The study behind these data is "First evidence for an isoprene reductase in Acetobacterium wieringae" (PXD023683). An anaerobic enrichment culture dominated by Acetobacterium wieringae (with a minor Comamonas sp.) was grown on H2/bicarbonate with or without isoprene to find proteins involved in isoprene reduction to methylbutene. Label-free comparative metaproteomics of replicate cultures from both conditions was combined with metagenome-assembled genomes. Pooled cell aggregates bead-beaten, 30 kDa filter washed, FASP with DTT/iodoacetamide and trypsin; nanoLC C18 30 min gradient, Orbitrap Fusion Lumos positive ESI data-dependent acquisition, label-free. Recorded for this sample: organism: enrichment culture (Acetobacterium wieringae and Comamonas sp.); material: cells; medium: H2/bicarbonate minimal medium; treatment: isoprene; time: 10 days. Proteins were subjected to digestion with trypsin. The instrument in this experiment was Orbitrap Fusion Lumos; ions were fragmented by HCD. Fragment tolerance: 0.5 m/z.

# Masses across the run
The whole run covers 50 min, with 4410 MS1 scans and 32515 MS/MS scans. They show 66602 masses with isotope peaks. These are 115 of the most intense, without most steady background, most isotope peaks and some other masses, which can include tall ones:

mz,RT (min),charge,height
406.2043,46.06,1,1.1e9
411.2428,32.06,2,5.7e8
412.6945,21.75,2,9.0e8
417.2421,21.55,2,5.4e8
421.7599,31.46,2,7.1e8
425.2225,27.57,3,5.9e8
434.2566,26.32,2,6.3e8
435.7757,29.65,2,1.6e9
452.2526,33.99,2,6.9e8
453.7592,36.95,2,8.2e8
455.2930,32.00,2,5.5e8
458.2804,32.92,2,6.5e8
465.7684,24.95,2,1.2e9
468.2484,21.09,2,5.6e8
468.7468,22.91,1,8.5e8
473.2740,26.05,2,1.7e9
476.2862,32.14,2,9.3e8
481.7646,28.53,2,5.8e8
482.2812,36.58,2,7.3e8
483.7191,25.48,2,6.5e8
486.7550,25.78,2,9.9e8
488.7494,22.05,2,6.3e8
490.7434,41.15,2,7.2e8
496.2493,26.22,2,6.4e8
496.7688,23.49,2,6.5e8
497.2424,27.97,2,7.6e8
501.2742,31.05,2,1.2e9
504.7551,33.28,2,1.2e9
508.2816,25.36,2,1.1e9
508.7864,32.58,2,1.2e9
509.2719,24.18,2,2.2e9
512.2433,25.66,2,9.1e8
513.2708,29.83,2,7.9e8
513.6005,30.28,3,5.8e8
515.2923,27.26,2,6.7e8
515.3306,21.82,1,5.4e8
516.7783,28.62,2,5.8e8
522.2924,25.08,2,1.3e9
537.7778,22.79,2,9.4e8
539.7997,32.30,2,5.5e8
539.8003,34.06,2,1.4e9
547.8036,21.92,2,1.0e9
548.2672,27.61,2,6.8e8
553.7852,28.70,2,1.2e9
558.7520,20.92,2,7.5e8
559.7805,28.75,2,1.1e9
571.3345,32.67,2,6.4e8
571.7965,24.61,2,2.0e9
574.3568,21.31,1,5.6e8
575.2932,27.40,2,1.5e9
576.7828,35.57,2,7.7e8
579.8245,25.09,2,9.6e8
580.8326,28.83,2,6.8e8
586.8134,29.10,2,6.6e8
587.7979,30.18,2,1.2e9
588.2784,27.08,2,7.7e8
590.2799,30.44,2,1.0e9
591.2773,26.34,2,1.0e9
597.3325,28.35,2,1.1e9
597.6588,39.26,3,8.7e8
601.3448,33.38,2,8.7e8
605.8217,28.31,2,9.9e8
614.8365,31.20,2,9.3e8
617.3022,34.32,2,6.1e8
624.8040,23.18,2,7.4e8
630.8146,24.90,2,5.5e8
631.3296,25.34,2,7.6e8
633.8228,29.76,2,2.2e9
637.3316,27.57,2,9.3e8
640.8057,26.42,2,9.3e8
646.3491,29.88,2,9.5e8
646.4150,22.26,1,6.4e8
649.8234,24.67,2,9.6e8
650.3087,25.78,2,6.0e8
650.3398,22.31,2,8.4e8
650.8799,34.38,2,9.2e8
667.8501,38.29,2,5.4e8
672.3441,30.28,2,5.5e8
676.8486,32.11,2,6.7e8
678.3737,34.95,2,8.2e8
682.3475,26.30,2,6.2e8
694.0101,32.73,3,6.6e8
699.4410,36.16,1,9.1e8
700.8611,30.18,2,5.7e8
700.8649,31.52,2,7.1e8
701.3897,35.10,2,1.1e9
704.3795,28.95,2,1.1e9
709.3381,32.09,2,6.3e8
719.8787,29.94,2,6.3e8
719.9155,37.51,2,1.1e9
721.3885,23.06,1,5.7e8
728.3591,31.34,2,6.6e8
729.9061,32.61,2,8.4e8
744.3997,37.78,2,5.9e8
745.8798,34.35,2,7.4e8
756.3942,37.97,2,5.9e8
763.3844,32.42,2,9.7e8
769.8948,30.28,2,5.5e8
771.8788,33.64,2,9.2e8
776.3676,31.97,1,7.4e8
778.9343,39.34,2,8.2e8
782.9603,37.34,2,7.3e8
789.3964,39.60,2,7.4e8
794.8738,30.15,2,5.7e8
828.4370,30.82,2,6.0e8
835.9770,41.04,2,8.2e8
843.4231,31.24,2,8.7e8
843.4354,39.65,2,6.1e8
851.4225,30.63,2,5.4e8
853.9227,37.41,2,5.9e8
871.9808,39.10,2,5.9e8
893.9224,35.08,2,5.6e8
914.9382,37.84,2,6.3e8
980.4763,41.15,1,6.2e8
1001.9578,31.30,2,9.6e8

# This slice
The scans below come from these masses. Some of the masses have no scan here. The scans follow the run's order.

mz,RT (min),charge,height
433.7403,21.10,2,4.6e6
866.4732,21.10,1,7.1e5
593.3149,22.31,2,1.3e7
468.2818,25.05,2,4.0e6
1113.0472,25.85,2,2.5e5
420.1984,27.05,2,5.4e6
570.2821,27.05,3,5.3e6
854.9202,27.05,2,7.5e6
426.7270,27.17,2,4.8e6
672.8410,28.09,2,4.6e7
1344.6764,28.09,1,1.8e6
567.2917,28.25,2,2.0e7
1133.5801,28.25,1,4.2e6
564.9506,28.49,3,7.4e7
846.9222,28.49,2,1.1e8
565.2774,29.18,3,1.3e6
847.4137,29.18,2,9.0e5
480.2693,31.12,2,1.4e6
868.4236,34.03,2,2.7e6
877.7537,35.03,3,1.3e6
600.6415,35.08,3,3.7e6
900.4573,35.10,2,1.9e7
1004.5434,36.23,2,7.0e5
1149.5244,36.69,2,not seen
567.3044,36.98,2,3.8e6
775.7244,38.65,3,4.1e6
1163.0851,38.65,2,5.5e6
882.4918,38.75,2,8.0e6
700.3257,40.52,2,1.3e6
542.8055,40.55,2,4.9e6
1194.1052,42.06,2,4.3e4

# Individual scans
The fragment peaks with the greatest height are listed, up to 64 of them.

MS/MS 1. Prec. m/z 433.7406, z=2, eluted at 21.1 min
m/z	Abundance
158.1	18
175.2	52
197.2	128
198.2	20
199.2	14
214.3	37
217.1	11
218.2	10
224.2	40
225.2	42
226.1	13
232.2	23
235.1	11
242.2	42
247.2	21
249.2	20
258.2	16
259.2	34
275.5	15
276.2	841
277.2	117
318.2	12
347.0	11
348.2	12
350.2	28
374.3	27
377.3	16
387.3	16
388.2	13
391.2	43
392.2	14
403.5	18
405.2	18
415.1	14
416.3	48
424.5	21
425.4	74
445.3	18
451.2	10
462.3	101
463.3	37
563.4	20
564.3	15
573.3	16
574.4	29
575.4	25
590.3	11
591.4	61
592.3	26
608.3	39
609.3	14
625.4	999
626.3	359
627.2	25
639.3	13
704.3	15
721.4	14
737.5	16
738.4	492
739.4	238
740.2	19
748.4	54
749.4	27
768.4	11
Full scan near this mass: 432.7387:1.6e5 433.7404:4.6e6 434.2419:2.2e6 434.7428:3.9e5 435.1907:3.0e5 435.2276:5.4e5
Candidate peptides:
1. KIYADTR (prob. 99%)
Annotation: y1 175.2 | y2 276.2 | y3 391.2 | y4 462.3 | y5 625.4 | y6 738.4 | b2 242.2 | b5 591.4 | y2-NH3 259.2 | y5-NH3 608.3 | b2-H2O 224.2 | b2-NH3 225.2 | b5-NH3 574.4 | a2 214.3 | y3 M+1 392.2 | y4 M+1 463.3 | b5 M+1 592.3 | y5-NH3 M+1 609.3 | y5 M+1 626.3 | y6 M+1 739.4

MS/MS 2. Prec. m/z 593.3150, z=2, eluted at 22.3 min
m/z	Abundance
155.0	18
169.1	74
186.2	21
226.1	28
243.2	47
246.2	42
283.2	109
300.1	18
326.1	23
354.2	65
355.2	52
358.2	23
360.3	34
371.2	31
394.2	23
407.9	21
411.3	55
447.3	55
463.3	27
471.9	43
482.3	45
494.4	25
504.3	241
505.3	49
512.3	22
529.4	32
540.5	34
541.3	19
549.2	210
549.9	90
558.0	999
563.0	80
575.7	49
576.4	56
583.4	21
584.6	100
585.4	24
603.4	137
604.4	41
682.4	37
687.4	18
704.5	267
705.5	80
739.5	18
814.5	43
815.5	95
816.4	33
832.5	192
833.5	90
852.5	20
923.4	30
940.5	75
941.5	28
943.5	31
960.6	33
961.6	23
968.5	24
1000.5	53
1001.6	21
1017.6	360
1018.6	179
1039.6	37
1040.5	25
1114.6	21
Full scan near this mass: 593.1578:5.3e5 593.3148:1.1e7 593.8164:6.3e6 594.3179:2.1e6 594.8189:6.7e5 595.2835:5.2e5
Candidate peptides:
1. APGQQTVGSNVK (prob. 99%)
Annotation: y2 246.2 | y3 360.3 | y4 447.3 | y5 504.3 | y6 603.4 | y7 704.5 | y8 832.5 | y9 960.6 | y10 1017.6 | y11 1114.6 | y11 2+ 558.0 | b2 169.1 | b3 226.1 | b4 354.2 | b5 482.3 | b6 583.4 | b7 682.4 | b8 739.5 | b10 940.5 | b11 1039.6 | y7-NH3 687.4 | y8-H2O 814.5 | y8-NH3 815.5 | y9-NH3 943.5 | y10-NH3 1000.5 | b10-NH3 923.4 | a4 326.1 | parent-H2O 2+ 584.6 | y5 M+1 505.3 | y6 M+1 604.4 | y7 M+1 705.5 | y8-NH3 M+1 816.4 | y8 M+1 833.5 | b10 M+1 941.5 | y9 M+1 961.6 | y10-NH3 M+1 1001.6 | y10 M+1 1018.6 | b11 M+1 1040.5

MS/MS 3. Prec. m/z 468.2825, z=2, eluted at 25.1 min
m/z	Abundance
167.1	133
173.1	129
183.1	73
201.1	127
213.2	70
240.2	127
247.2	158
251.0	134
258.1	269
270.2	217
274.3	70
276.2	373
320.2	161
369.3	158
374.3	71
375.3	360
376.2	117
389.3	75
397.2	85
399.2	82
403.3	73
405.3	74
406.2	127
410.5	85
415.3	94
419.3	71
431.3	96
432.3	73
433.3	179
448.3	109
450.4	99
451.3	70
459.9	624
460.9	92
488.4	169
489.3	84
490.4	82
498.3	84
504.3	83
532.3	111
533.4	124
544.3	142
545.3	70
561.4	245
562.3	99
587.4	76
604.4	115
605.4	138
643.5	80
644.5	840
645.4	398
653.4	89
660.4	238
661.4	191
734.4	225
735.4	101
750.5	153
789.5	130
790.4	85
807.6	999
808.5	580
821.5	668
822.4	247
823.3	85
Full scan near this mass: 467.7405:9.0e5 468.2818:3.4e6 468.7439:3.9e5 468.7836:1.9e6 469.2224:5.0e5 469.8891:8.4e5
Candidate peptides:
1. KYGVIVEK (prob. 99%)
Annotation: y2 276.2 | y3 375.3 | y4 488.4 | y5 587.4 | y6 644.5 | y7 807.6 | b4 448.3 | b5 561.4 | b6 660.4 | b7 789.5 | b2-H2O 274.3 | y3 M+1 376.2 | b5 M+1 562.3 | y6 M+1 645.4 | y7 M+1 808.5

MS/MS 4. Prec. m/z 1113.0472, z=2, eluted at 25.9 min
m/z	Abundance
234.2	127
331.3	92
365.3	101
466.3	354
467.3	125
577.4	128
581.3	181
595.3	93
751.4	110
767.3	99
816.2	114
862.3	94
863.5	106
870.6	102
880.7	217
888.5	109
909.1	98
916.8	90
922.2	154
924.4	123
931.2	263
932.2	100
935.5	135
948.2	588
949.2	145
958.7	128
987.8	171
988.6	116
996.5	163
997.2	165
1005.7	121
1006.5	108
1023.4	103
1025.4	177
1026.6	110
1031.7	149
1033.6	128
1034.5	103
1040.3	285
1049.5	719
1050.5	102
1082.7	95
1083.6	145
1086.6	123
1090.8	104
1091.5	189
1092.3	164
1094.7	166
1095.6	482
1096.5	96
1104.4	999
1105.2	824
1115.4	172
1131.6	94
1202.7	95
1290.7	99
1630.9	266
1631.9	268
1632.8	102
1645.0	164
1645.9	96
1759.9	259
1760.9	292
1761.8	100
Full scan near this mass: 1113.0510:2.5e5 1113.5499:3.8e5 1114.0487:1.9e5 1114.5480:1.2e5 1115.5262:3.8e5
Candidate peptides:
1. KSDYTPSRPVTNQGIDTMSK (prob. 99%)
Annotation: y2 234.2 | y3 365.3 | y4 466.3 | y5 581.3 | y7 751.4 | y12 1290.7 | y15 1630.9 | y15 2+ 816.2 | y17 2+ 948.2 | y18 2+ 1005.7 | b3 331.3 | b5 595.3 | b8 935.5 | b10 1131.6 | b15 1645.0 | b16 1759.9 | b16 2+ 880.7 | b17 2+ 931.2 | b5-H2O 577.4 | parent-H2O 2+ 1104.4 | y4 M+1 467.3 | y15 M+1 1631.9 | b15 M+1 1645.9 | b16 M+1 1760.9

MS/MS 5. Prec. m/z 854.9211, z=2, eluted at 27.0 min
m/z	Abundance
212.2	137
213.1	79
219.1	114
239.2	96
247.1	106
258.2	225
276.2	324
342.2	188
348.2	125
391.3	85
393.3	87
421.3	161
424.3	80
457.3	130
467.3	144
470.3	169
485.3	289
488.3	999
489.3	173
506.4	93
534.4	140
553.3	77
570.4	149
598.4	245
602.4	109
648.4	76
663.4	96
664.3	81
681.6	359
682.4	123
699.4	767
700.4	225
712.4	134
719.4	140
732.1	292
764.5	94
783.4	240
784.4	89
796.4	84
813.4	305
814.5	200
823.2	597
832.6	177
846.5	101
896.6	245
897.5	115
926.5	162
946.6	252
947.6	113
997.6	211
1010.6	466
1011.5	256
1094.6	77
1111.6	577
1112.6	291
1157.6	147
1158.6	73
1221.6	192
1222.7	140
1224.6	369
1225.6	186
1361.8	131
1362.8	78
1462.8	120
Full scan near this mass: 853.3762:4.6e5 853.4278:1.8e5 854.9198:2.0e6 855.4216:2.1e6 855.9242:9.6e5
Candidate peptides:
1. M[+15.9949]VTHINALNPNPDEK (prob. 99%)
Annotation: y2 276.2 | y3 391.3 | y4 488.3 | y5 602.4 | y6 699.4 | y7 813.4 | y8 926.5 | y9 997.6 | y10 1111.6 | y11 1224.6 | y12 1361.8 | y12 2+ 681.6 | y13 1462.8 | y13 2+ 732.1 | b2 247.1 | b3 348.2 | b4 485.3 | b5 598.4 | b6 712.4 | b7 783.4 | b8 896.6 | b9 1010.6 | b11 1221.6 | y2-H2O 258.2 | y4-H2O 470.3 | y7-NH3 796.4 | y10-NH3 1094.6 | b4-H2O 467.3 | a2 219.1 | a4 457.3 | a5 570.4 | y4 M+1 489.3 | y6 M+1 700.4 | b7 M+1 784.4 | y7 M+1 814.5 | b8 M+1 897.5 | b9 M+1 1011.5 | y10 M+1 1112.6 | b11 M+1 1222.7 | y11 M+1 1225.6 | y12 M+1 1362.8

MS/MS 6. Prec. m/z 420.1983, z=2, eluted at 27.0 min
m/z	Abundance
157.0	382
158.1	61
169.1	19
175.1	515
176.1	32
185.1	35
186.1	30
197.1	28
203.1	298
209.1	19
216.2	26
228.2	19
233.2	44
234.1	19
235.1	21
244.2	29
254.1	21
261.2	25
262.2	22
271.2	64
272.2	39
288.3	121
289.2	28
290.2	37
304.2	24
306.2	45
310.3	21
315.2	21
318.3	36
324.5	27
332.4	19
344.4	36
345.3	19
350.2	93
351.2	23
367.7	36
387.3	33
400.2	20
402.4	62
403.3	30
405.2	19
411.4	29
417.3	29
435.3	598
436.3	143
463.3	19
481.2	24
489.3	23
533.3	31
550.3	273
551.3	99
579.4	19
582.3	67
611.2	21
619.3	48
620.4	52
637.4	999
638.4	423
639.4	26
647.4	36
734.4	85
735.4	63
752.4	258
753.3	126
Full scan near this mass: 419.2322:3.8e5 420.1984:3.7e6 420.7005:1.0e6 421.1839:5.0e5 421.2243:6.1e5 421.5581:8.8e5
Candidate peptides:
1. SDSDFIR (prob. 99%)
Annotation: y2 288.3 | y3 435.3 | y4 550.3 | y5 637.4 | y6 752.4 | b2 203.1 | b3 290.2 | y1-H2O 157.0 | y2-NH3 271.2 | y3-H2O 417.3 | y4-NH3 533.3 | y5-H2O 619.3 | y5-NH3 620.4 | y6-H2O 734.4 | b2-H2O 185.1 | b6-H2O 647.4 | y1 or a2 175.1 | y3 M+1 436.3 | y4 M+1 551.3 | y5 M+1 638.4 | y6 M+1 753.3

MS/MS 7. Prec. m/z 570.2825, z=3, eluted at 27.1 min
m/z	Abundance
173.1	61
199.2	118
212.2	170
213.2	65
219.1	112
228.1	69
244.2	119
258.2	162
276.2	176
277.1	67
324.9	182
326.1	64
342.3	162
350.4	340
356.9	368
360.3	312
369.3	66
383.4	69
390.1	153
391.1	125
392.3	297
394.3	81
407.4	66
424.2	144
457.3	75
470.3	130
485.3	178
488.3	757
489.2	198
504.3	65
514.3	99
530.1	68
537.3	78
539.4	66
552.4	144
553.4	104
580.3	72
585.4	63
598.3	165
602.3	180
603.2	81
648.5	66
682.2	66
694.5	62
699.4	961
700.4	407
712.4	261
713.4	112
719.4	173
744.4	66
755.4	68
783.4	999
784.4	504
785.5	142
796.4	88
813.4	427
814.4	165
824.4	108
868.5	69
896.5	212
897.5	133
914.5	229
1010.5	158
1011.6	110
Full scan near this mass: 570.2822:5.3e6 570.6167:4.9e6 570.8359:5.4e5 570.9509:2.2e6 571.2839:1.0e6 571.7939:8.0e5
The same neutral mass as scan 5, in a different charge state and at about the same time. Recurring here: that scan's b7, b8, b9, y2, y4, y5, y6 and y7.
Candidate peptides:
1. M[+15.9949]VTHINALNPNPDEK (prob. 99%)
Annotation: y2 276.2 | y4 488.3 | y5 602.3 | y6 699.4 | y6 2+ 350.4 | y7 813.4 | y7 2+ 407.4 | b4 485.3 | b5 598.3 | b6 712.4 | b6 2+ 356.9 | b7 783.4 | b7 2+ 392.3 | b8 896.5 | b9 1010.5 | y2-H2O 258.2 | y4-H2O 470.3 | y5-NH3 585.4 | y6-NH3 682.2 | y7-NH3 796.4 | b5-H2O 580.3 | b7-H2O 2+ 383.4 | a2 219.1 | a4 457.3 | y4 M+1 489.2 | y5 M+1 603.2 | y6 M+1 700.4 | b6 M+1 713.4 | b7 M+1 784.4 | y7 M+1 814.4 | b8 M+1 897.5 | b9 M+1 1011.6

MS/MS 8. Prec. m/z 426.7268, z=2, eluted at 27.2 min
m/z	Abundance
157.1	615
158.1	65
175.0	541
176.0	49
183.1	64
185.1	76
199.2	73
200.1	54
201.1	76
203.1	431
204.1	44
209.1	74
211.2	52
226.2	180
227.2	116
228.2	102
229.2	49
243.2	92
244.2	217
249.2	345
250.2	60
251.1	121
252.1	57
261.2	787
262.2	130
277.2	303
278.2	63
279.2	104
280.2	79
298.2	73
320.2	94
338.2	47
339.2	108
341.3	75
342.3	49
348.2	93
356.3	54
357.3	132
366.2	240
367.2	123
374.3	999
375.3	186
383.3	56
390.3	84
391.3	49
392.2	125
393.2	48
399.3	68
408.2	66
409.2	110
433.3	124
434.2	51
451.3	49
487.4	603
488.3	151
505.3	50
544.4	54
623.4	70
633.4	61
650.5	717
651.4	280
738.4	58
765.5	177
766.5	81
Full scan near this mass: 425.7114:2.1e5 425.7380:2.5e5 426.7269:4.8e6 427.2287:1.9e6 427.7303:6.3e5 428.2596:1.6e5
Candidate peptides:
1. SDYILNK (prob. 98%)
Annotation: y2 261.2 | y3 374.3 | y4 487.4 | y5 650.5 | y6 765.5 | y6 2+ 383.3 | b2 203.1 | b3 366.2 | y2-H2O 243.2 | y3-H2O 356.3 | y3-NH3 357.3 | y5-NH3 633.4 | b2-H2O 185.1 | b3-H2O 348.2 | a2 175.0 | a3 338.2 | a4 451.3 | y2-NH3 or y4 2+ 244.2 | y3 M+1 375.3 | y4 M+1 488.3 | y5 M+1 651.4 | y6 M+1 766.5

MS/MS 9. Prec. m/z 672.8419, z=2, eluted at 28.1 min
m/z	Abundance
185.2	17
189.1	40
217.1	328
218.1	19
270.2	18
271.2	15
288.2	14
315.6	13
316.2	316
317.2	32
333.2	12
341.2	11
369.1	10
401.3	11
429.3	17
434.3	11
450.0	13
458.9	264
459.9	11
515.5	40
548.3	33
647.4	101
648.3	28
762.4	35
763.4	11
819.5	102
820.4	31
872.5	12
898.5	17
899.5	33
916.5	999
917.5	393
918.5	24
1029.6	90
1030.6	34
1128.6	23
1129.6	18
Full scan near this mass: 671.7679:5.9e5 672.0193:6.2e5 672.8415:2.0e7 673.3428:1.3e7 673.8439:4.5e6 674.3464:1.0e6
Candidate peptides:
1. SEVLPGDVNTGTR (prob. 99%)
Annotation: y3 333.2 | y4 434.3 | y5 548.3 | y6 647.4 | y7 762.4 | y8 819.5 | y9 916.5 | y9 2+ 458.9 | y10 1029.6 | y10 2+ 515.5 | y11 1128.6 | b2 217.1 | b3 316.2 | b4 429.3 | y9-H2O 898.5 | y9-NH3 899.5 | a2 189.1 | a3 288.2 | y6 M+1 648.3 | y7 M+1 763.4 | y8 M+1 820.4 | y9 M+1 917.5 | y10 M+1 1030.6 | y11 M+1 1129.6

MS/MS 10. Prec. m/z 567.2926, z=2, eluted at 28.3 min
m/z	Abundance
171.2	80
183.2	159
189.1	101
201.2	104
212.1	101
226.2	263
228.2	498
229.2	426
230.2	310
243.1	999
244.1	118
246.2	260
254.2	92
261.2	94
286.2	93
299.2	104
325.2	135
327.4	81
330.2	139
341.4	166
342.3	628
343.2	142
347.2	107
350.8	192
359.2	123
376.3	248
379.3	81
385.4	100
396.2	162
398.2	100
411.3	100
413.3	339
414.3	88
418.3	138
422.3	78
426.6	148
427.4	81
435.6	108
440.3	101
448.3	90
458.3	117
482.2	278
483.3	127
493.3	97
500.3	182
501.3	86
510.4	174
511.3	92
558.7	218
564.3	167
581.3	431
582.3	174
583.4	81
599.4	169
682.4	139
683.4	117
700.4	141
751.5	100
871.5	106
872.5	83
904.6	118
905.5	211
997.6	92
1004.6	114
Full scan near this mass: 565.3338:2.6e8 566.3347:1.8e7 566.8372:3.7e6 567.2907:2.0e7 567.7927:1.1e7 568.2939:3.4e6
Candidate peptides:
1. NQVASVTSTQV (prob. 99%)
Annotation: y2 246.2 | y3 347.2 | b2 243.1 | b3 342.3 | b4 413.3 | b5 500.3 | b6 599.4 | b7 700.4 | y2-H2O 228.2 | y3-NH3 330.2 | b2-NH3 226.2 | b3-NH3 325.2 | b4-NH3 396.2 | b5-H2O 482.2 | b6-H2O 581.3 | b7-H2O 682.4 | b9-NH3 871.5 | a4 385.4 | b4 M+1 414.3

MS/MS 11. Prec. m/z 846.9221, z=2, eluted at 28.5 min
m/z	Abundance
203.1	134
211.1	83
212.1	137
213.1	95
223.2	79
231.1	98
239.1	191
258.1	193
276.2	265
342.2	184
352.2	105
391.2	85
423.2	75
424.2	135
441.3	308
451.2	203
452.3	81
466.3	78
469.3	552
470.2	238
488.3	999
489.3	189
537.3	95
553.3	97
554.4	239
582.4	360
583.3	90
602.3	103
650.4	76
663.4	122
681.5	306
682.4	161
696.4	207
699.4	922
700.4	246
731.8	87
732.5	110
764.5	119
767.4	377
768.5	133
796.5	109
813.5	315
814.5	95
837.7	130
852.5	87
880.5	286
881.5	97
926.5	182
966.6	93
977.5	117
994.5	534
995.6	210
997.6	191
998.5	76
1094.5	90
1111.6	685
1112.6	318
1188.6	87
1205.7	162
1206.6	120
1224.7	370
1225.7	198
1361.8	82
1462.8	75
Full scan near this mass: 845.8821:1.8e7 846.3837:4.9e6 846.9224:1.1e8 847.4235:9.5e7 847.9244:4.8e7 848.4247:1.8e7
Compared with scan 7, this peptide measures about 16.00 Da lighter. Shared peaks include that scan's y2, y4, y5, y6 and y7. Shifted by that mass: scan 7's b4 to 469.3, b5 to 582.4, b6 to 696.4, b7 to 767.4, b8 to 880.5.
Candidate peptides:
1. MVTHINALNPNPDEK (prob. 99%)
Annotation: y2 276.2 | y3 391.2 | y4 488.3 | y5 602.3 | y6 699.4 | y7 813.5 | y8 926.5 | y9 997.6 | y10 1111.6 | y11 1224.7 | y12 1361.8 | y12 2+ 681.5 | y13 1462.8 | b2 231.1 | b4 469.3 | b5 582.4 | b6 696.4 | b7 767.4 | b8 880.5 | b9 994.5 | b11 1205.7 | y2-H2O 258.1 | y7-NH3 796.5 | b4-H2O 451.2 | b9-NH3 977.5 | b11-NH3 1188.6 | a2 203.1 | a5 554.4 | a8 852.5 | a9 966.6 | b4-H2O M+1 452.3 | y4 M+1 489.3 | b5 M+1 583.3 | y6 M+1 700.4 | b7 M+1 768.5 | y7 M+1 814.5 | b8 M+1 881.5 | b9 M+1 995.6 | y9 M+1 998.5 | y10 M+1 1112.6 | y11 M+1 1225.7

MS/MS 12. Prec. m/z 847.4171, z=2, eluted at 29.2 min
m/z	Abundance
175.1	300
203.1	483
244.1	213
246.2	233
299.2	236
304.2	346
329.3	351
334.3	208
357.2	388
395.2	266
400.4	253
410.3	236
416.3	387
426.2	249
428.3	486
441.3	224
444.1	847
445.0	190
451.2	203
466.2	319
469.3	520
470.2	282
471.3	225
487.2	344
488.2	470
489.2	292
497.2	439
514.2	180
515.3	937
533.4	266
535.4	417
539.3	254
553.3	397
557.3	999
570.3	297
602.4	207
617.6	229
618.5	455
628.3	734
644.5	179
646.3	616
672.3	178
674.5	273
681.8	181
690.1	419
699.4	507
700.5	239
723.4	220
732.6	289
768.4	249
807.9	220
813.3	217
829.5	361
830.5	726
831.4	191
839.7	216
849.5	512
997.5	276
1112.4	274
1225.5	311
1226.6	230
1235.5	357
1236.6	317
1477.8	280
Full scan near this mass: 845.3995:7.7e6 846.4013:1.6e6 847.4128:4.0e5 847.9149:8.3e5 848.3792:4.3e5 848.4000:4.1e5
Against scan 11, this peptide measures about 0.99 Da heavier. The peaks in common include scan 11's b4, y4, y5, y6, y7, y9 and y12 2+.
Candidate peptides:
1. MVTHIN[+0.9840]ALNPNPDEK (prob. 98%)
Annotation: y4 488.2 | y5 602.4 | y6 699.4 | y7 813.3 | y9 997.5 | y10 1112.4 | y11 1225.5 | y12 2+ 681.8 | y13 2+ 732.6 | b4 469.3 | b7 768.4 | y13-H2O 2+ 723.4 | b4-H2O 451.2 | a2 203.1 | a3 304.2 | a4 or b8 2+ 441.3 | y6 M+1 700.5 | y11 M+1 1226.6

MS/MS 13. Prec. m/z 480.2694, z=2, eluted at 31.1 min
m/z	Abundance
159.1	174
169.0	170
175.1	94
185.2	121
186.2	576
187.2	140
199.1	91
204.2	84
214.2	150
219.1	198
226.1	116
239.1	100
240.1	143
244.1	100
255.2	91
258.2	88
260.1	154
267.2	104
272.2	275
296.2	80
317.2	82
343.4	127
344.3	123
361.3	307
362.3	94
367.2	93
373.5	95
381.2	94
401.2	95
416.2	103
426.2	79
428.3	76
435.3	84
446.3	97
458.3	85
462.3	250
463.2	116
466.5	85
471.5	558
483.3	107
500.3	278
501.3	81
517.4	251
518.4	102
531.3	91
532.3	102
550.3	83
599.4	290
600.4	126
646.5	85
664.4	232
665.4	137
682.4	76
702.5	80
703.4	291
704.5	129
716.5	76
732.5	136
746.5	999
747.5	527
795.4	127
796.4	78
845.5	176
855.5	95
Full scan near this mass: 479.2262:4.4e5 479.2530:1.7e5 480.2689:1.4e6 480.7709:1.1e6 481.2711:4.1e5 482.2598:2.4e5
Candidate peptides:
1. NVFVVEPR (prob. 99%)
Annotation: y1 175.1 | y2 272.2 | y3 401.2 | y4 500.3 | y5 599.4 | y6 746.5 | y7 845.5 | b2 214.2 | b3 361.3 | y2-NH3 255.2 | y4-NH3 483.3 | a2 186.2 | parent-H2O 2+ 471.5 | b3 M+1 362.3 | y4 M+1 501.3 | y5 M+1 600.4 | y6 M+1 747.5

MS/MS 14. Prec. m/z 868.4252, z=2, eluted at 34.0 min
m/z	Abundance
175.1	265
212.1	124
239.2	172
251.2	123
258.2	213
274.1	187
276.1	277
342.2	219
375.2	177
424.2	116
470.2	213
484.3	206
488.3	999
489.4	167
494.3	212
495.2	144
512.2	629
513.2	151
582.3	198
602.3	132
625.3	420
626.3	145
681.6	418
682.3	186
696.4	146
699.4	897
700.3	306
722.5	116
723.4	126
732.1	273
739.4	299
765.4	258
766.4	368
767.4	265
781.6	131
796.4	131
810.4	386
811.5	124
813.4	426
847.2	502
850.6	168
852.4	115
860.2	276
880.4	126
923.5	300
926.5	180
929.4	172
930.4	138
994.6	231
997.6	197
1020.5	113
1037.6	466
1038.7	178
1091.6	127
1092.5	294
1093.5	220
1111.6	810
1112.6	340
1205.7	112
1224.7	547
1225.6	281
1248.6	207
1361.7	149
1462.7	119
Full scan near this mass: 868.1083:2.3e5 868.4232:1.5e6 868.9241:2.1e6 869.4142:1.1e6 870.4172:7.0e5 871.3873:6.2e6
Relative to scan 11, the neutral mass is about 43.01 Da heavier. Recurring here: that scan's y7, y8, y9, y10, y11, y12, y12 2+ and y13. Moved by the same mass: that scan's b2 to 274.1, b4 to 512.2, b5 to 625.3, b6 to 739.4, b7 to 810.4.
Candidate peptides:
1. [+43.0058]-MVTHINALNPNPDEK (prob. 90%)
Annotation: y2 276.1 | y4 488.3 | y5 602.3 | y6 699.4 | y7 813.4 | y8 926.5 | y9 997.6 | y10 1111.6 | y11 1224.7 | y12 1361.7 | y12 2+ 681.6 | y13 1462.7 | y13 2+ 732.1 | y14 2+ 781.6 | b1 175.1 | b2 274.1 | b3 375.2 | b4 512.2 | b5 625.3 | b6 739.4 | b7 810.4 | b8 923.5 | b9 1037.6 | b11 1248.6 | y2-H2O 258.2 | y4-H2O 470.2 | y7-NH3 796.4 | b4-H2O 494.3 | b9-NH3 1020.5 | a4 484.3 | y4 M+1 489.4 | b4 M+1 513.2 | b5 M+1 626.3 | y6 M+1 700.3 | b7 M+1 811.5 | b9 M+1 1038.7 | y10 M+1 1112.6 | y11 M+1 1225.6

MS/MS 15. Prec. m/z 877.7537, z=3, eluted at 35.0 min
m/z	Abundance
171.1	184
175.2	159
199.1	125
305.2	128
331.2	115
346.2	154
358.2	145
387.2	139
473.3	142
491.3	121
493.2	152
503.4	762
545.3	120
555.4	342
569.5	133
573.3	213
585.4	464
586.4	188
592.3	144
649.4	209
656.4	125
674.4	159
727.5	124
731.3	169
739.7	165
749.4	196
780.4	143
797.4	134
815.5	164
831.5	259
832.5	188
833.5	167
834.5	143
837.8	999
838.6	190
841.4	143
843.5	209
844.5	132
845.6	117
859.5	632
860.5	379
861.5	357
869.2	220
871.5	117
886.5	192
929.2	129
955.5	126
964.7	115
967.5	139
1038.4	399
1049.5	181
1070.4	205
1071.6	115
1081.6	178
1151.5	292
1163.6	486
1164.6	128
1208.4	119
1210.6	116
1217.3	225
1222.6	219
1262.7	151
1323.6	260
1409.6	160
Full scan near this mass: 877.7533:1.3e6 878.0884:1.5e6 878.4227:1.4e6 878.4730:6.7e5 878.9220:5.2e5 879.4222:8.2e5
Candidate peptides:
1. VVGGDYLATGHYSQIDFVNEQYR (prob. 90%)
Annotation: y1 175.2 | y7 955.5 | y9 2+ 592.3 | y10 2+ 656.4 | y15 2+ 929.2 | y16 2+ 964.7 | y21 2+ 1217.3 | b2 199.1 | b6-H2O 573.3 | a2 171.1 | y8 or b11 1070.4

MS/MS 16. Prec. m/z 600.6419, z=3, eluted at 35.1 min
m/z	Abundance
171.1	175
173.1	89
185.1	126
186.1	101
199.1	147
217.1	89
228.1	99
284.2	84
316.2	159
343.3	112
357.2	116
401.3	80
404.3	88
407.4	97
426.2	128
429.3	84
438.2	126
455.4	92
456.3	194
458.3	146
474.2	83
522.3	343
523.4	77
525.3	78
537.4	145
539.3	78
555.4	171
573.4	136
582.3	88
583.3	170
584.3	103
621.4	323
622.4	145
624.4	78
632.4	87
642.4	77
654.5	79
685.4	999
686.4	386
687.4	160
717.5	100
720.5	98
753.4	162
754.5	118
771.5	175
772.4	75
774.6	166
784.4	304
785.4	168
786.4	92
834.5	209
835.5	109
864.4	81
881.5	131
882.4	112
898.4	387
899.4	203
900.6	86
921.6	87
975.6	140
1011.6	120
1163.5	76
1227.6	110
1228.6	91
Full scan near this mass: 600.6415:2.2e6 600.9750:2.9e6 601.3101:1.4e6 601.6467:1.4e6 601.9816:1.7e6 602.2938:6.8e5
Candidate peptides:
1. VATTTVSELNVYDM[+15.9949]LK (prob. 99%)
Annotation: y3 407.4 | y4 522.3 | y5 685.4 | y5 2+ 343.3 | y6 784.4 | y7 898.4 | y8 1011.6 | y10 1227.6 | b2 171.1 | b5 474.2 | b6 573.4 | y7-NH3 881.5 | b5-H2O 456.3 | b6-H2O 555.4 | b7-H2O 642.4 | a7 632.4 | y4 M+1 523.4 | y5 M+1 686.4 | y6 M+1 785.4 | y7 M+1 899.4 | y10 M+1 1228.6

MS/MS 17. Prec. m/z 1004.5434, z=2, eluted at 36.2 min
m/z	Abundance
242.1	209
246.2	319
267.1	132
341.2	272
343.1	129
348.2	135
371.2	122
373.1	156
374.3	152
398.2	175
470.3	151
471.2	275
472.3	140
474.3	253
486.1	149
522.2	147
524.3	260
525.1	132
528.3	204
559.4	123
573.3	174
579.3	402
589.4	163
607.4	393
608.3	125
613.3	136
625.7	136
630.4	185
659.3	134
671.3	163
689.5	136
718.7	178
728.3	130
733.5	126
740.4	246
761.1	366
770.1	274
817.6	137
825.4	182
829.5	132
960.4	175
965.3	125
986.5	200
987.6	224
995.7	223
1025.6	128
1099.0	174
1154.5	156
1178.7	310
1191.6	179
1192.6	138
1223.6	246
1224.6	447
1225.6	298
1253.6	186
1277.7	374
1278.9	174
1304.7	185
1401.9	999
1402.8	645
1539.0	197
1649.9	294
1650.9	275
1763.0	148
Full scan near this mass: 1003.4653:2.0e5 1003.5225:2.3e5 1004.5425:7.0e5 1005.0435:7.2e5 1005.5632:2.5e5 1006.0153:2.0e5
Candidate peptides:
1. LQVEHPITEMVTGVDIVK (prob. 99%)
Annotation: y2 246.2 | y4 474.3 | y5 573.3 | y6 630.4 | y11 1191.6 | y12 1304.7 | y13 1401.9 | y14 1539.0 | y14 2+ 770.1 | b2 242.1 | b3 341.2 | b4 470.3 | b5 607.4 | b7 817.6 | b9 2+ 524.3 | b10 1178.7 | b11 1277.7 | b15 1649.9 | b16 1763.0 | y14-H2O 2+ 761.1 | b5-H2O 589.4 | a5 579.3 | b15 2+ or y15-H2O 2+ 825.4 | parent-H2O 2+ 995.7 | b5 M+1 608.3 | y11 M+1 1192.6 | b11 M+1 1278.9 | y13 M+1 1402.8 | b15 M+1 1650.9

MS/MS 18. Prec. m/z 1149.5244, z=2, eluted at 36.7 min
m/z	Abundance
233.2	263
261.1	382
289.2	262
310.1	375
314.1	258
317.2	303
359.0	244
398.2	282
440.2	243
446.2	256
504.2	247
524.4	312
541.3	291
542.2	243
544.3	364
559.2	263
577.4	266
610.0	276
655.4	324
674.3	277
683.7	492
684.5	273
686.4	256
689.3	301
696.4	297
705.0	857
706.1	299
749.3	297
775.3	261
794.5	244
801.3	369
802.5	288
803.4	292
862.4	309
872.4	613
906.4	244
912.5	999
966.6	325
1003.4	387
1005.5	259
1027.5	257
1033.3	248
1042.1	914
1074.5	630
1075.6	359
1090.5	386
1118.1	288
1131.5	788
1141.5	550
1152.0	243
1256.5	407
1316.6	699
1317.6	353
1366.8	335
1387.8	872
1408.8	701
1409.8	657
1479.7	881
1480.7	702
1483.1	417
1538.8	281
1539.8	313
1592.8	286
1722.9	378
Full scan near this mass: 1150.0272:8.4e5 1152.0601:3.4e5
Candidate peptides:
1. IFSNDELYNQAMAEQSFYK (prob. 99%)
Annotation: y2 310.1 | y4 544.3 | y6 801.3 | y7 872.4 | y8 1003.4 | y9 1074.5 | y11 1316.6 | y12 1479.7 | y13 1592.8 | b2 261.1 | b5 577.4 | y3-NH3 440.2 | b5-H2O 559.2 | b6-NH3 689.3 | a2 233.2 | parent-NH3 2+ 1141.5 | y9 M+1 1075.6 | y11 M+1 1317.6 | y12 M+1 1480.7

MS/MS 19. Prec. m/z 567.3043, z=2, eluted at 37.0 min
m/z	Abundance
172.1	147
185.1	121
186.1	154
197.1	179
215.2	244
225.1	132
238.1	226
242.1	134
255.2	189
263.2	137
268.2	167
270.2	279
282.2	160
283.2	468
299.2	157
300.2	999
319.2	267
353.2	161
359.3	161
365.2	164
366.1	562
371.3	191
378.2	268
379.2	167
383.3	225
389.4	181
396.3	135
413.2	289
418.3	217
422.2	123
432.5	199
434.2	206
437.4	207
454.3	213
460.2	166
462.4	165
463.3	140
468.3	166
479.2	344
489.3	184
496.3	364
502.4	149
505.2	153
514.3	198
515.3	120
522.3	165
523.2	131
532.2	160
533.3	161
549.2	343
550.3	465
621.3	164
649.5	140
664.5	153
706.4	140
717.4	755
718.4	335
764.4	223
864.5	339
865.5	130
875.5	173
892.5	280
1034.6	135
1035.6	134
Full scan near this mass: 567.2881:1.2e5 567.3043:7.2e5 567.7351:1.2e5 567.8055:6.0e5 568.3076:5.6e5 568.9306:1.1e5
Candidate peptides:
1. VGIFPMAVN[+0.9840]GK (prob. 95%)
Annotation: y3 319.2 | y4 418.3 | y5 489.3 | y7 717.4 | y7 2+ 359.3 | y8 864.5 | y10 1034.6 | b3 270.2 | b5 514.3 | y2-H2O 186.1 | b5-H2O 496.3 | a3 242.1 | a4 389.4 | y7 M+1 718.4 | y8 M+1 865.5

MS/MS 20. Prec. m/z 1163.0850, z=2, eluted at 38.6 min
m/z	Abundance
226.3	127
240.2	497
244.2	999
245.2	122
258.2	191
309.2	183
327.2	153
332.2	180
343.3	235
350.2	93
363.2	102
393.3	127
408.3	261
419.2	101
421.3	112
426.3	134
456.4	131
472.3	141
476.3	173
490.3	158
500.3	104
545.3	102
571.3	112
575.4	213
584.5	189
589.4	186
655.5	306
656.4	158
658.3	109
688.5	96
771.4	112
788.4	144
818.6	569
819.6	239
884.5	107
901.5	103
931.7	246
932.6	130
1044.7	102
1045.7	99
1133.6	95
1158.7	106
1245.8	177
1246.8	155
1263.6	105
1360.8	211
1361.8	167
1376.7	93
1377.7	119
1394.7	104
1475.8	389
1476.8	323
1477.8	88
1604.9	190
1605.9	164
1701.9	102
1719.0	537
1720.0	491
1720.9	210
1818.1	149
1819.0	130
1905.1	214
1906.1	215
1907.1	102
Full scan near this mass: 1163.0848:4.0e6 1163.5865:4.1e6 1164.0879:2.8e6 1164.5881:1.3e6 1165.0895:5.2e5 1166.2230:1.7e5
Candidate peptides:
1. ASVYSVNEDDSNLIYAQLVPK (prob. 99%)
Annotation: y2 244.2 | y3 343.3 | y4 456.4 | y5 584.5 | y6 655.5 | y7 818.6 | y8 931.7 | y9 1044.7 | y10 1158.7 | y11 1245.8 | y12 1360.8 | y13 1475.8 | y14 1604.9 | y15 1719.0 | y16 1818.1 | y17 1905.1 | b3 258.2 | b4 421.3 | b13 1394.7 | y2-H2O 226.3 | y15-NH3 1701.9 | b3-H2O 240.2 | b5-H2O 490.3 | b6-H2O 589.4 | b12-H2O 1263.6 | b13-H2O 1376.7 | b13-NH3 1377.7 | a4 393.3 | y6 M+1 656.4 | y7 M+1 819.6 | y8 M+1 932.6 | y11 M+1 1246.8 | y12 M+1 1361.8 | y13 M+1 1476.8 | y14 M+1 1605.9 | y15 M+1 1720.0 | y16 M+1 1819.0 | y17 M+1 1906.1

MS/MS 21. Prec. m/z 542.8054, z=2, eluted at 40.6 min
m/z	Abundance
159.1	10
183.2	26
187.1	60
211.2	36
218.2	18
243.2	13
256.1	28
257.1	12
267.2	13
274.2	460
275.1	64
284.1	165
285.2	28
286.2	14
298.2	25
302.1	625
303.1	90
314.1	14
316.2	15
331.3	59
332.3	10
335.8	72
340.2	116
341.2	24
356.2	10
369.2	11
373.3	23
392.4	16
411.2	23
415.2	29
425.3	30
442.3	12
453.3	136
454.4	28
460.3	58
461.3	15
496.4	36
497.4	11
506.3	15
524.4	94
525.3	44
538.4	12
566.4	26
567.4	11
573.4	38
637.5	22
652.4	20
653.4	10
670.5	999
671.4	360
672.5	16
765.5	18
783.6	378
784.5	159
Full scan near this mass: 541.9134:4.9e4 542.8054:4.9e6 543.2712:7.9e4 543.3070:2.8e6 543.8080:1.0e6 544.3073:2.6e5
Candidate peptides:
1. DWLPLELAK (prob. 99%)
Annotation: y3 331.3 | y4 460.3 | y5 573.4 | y6 670.5 | y6 2+ 335.8 | y7 783.6 | b2 302.1 | b3 415.2 | y6-H2O 652.4 | b2-H2O 284.1 | a2 274.2 | y4 M+1 461.3 | y6 M+1 671.4 | y7 M+1 784.5

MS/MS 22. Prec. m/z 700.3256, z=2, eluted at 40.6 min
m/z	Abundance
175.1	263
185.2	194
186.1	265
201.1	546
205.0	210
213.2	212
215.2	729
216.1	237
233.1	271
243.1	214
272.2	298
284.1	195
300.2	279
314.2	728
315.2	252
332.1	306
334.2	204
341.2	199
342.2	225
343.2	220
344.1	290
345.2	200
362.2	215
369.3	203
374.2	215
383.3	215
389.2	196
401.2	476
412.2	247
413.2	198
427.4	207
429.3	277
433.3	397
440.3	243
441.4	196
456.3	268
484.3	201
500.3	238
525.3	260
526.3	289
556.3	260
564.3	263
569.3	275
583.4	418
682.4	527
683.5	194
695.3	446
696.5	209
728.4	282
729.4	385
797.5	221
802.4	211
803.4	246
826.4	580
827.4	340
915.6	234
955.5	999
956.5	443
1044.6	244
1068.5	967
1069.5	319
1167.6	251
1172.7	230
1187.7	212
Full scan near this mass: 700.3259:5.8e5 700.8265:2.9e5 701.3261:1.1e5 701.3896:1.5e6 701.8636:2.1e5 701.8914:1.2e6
Candidate peptides:
1. MTVLEMMMAQSK (prob. 99%)
Annotation: y3 362.2 | y4 433.3 | y5 564.3 | y6 695.3 | y7 826.4 | y8 955.5 | y9 1068.5 | y10 1167.6 | b2 233.1 | b3 332.1 | b2-H2O 215.2 | b3-H2O 314.2 | b4-H2O 427.4 | b5-H2O 556.3 | a2 205.0 | y6 M+1 696.5 | y7 M+1 827.4 | y8 M+1 956.5 | y9 M+1 1069.5

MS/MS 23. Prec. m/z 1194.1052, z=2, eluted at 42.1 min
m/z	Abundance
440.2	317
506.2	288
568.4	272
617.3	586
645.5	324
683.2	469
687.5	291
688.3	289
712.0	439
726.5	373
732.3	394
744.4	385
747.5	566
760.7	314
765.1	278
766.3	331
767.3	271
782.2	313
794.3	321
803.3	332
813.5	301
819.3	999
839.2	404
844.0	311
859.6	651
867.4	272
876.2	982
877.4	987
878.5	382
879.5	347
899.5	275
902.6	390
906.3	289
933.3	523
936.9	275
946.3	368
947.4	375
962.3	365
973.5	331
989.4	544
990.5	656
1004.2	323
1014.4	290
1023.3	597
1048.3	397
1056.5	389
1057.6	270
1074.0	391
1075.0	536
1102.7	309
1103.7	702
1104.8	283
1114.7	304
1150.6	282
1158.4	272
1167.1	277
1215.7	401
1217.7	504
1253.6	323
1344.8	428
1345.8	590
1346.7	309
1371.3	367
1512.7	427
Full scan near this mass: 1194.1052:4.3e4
Candidate peptides:
1. IETPVM[+15.9949]ENLELLLGSDGGENLK (prob. 90%)
Annotation: y6 617.3 | y7 732.3 | y8 819.3 | y9 876.2 | y10 989.4 | y11 1102.7 | y12 1215.7 | y13 1344.8

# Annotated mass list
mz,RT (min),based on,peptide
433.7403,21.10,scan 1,KIYADTR
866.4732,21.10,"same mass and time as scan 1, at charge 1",KIYADTR
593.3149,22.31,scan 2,APGQQTVGSNVK
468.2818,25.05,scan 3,KYGVIVEK
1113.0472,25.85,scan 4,KSDYTPSRPVTNQGIDTMSK
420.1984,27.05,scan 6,SDSDFIR
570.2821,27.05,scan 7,M[+15.9949]VTHINALNPNPDEK
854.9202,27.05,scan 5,M[+15.9949]VTHINALNPNPDEK
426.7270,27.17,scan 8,SDYILNK
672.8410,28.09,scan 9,SEVLPGDVNTGTR
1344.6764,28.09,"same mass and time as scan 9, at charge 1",SEVLPGDVNTGTR
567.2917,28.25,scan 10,NQVASVTSTQV
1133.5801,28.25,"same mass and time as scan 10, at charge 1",NQVASVTSTQV
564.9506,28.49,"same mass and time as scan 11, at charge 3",MVTHINALNPNPDEK
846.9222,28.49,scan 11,MVTHINALNPNPDEK
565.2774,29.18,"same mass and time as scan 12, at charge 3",MVTHIN[+0.9840]ALNPNPDEK
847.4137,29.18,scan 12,MVTHIN[+0.9840]ALNPNPDEK
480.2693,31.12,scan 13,NVFVVEPR
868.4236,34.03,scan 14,[+43.0058]-MVTHINALNPNPDEK
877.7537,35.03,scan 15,VVGGDYLATGHYSQIDFVNEQYR
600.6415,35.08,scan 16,VATTTVSELNVYDM[+15.9949]LK
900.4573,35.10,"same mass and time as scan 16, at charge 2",VATTTVSELNVYDM[+15.9949]LK
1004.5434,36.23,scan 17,LQVEHPITEMVTGVDIVK
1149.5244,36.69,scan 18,IFSNDELYNQAMAEQSFYK
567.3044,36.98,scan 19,VGIFPMAVN[+0.9840]GK
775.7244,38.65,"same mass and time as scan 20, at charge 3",ASVYSVNEDDSNLIYAQLVPK
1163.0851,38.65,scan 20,ASVYSVNEDDSNLIYAQLVPK
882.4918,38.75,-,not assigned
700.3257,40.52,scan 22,MTVLEMMMAQSK
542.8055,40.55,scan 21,DWLPLELAK
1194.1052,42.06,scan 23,IETPVM[+15.9949]ENLELLLGSDGGENLK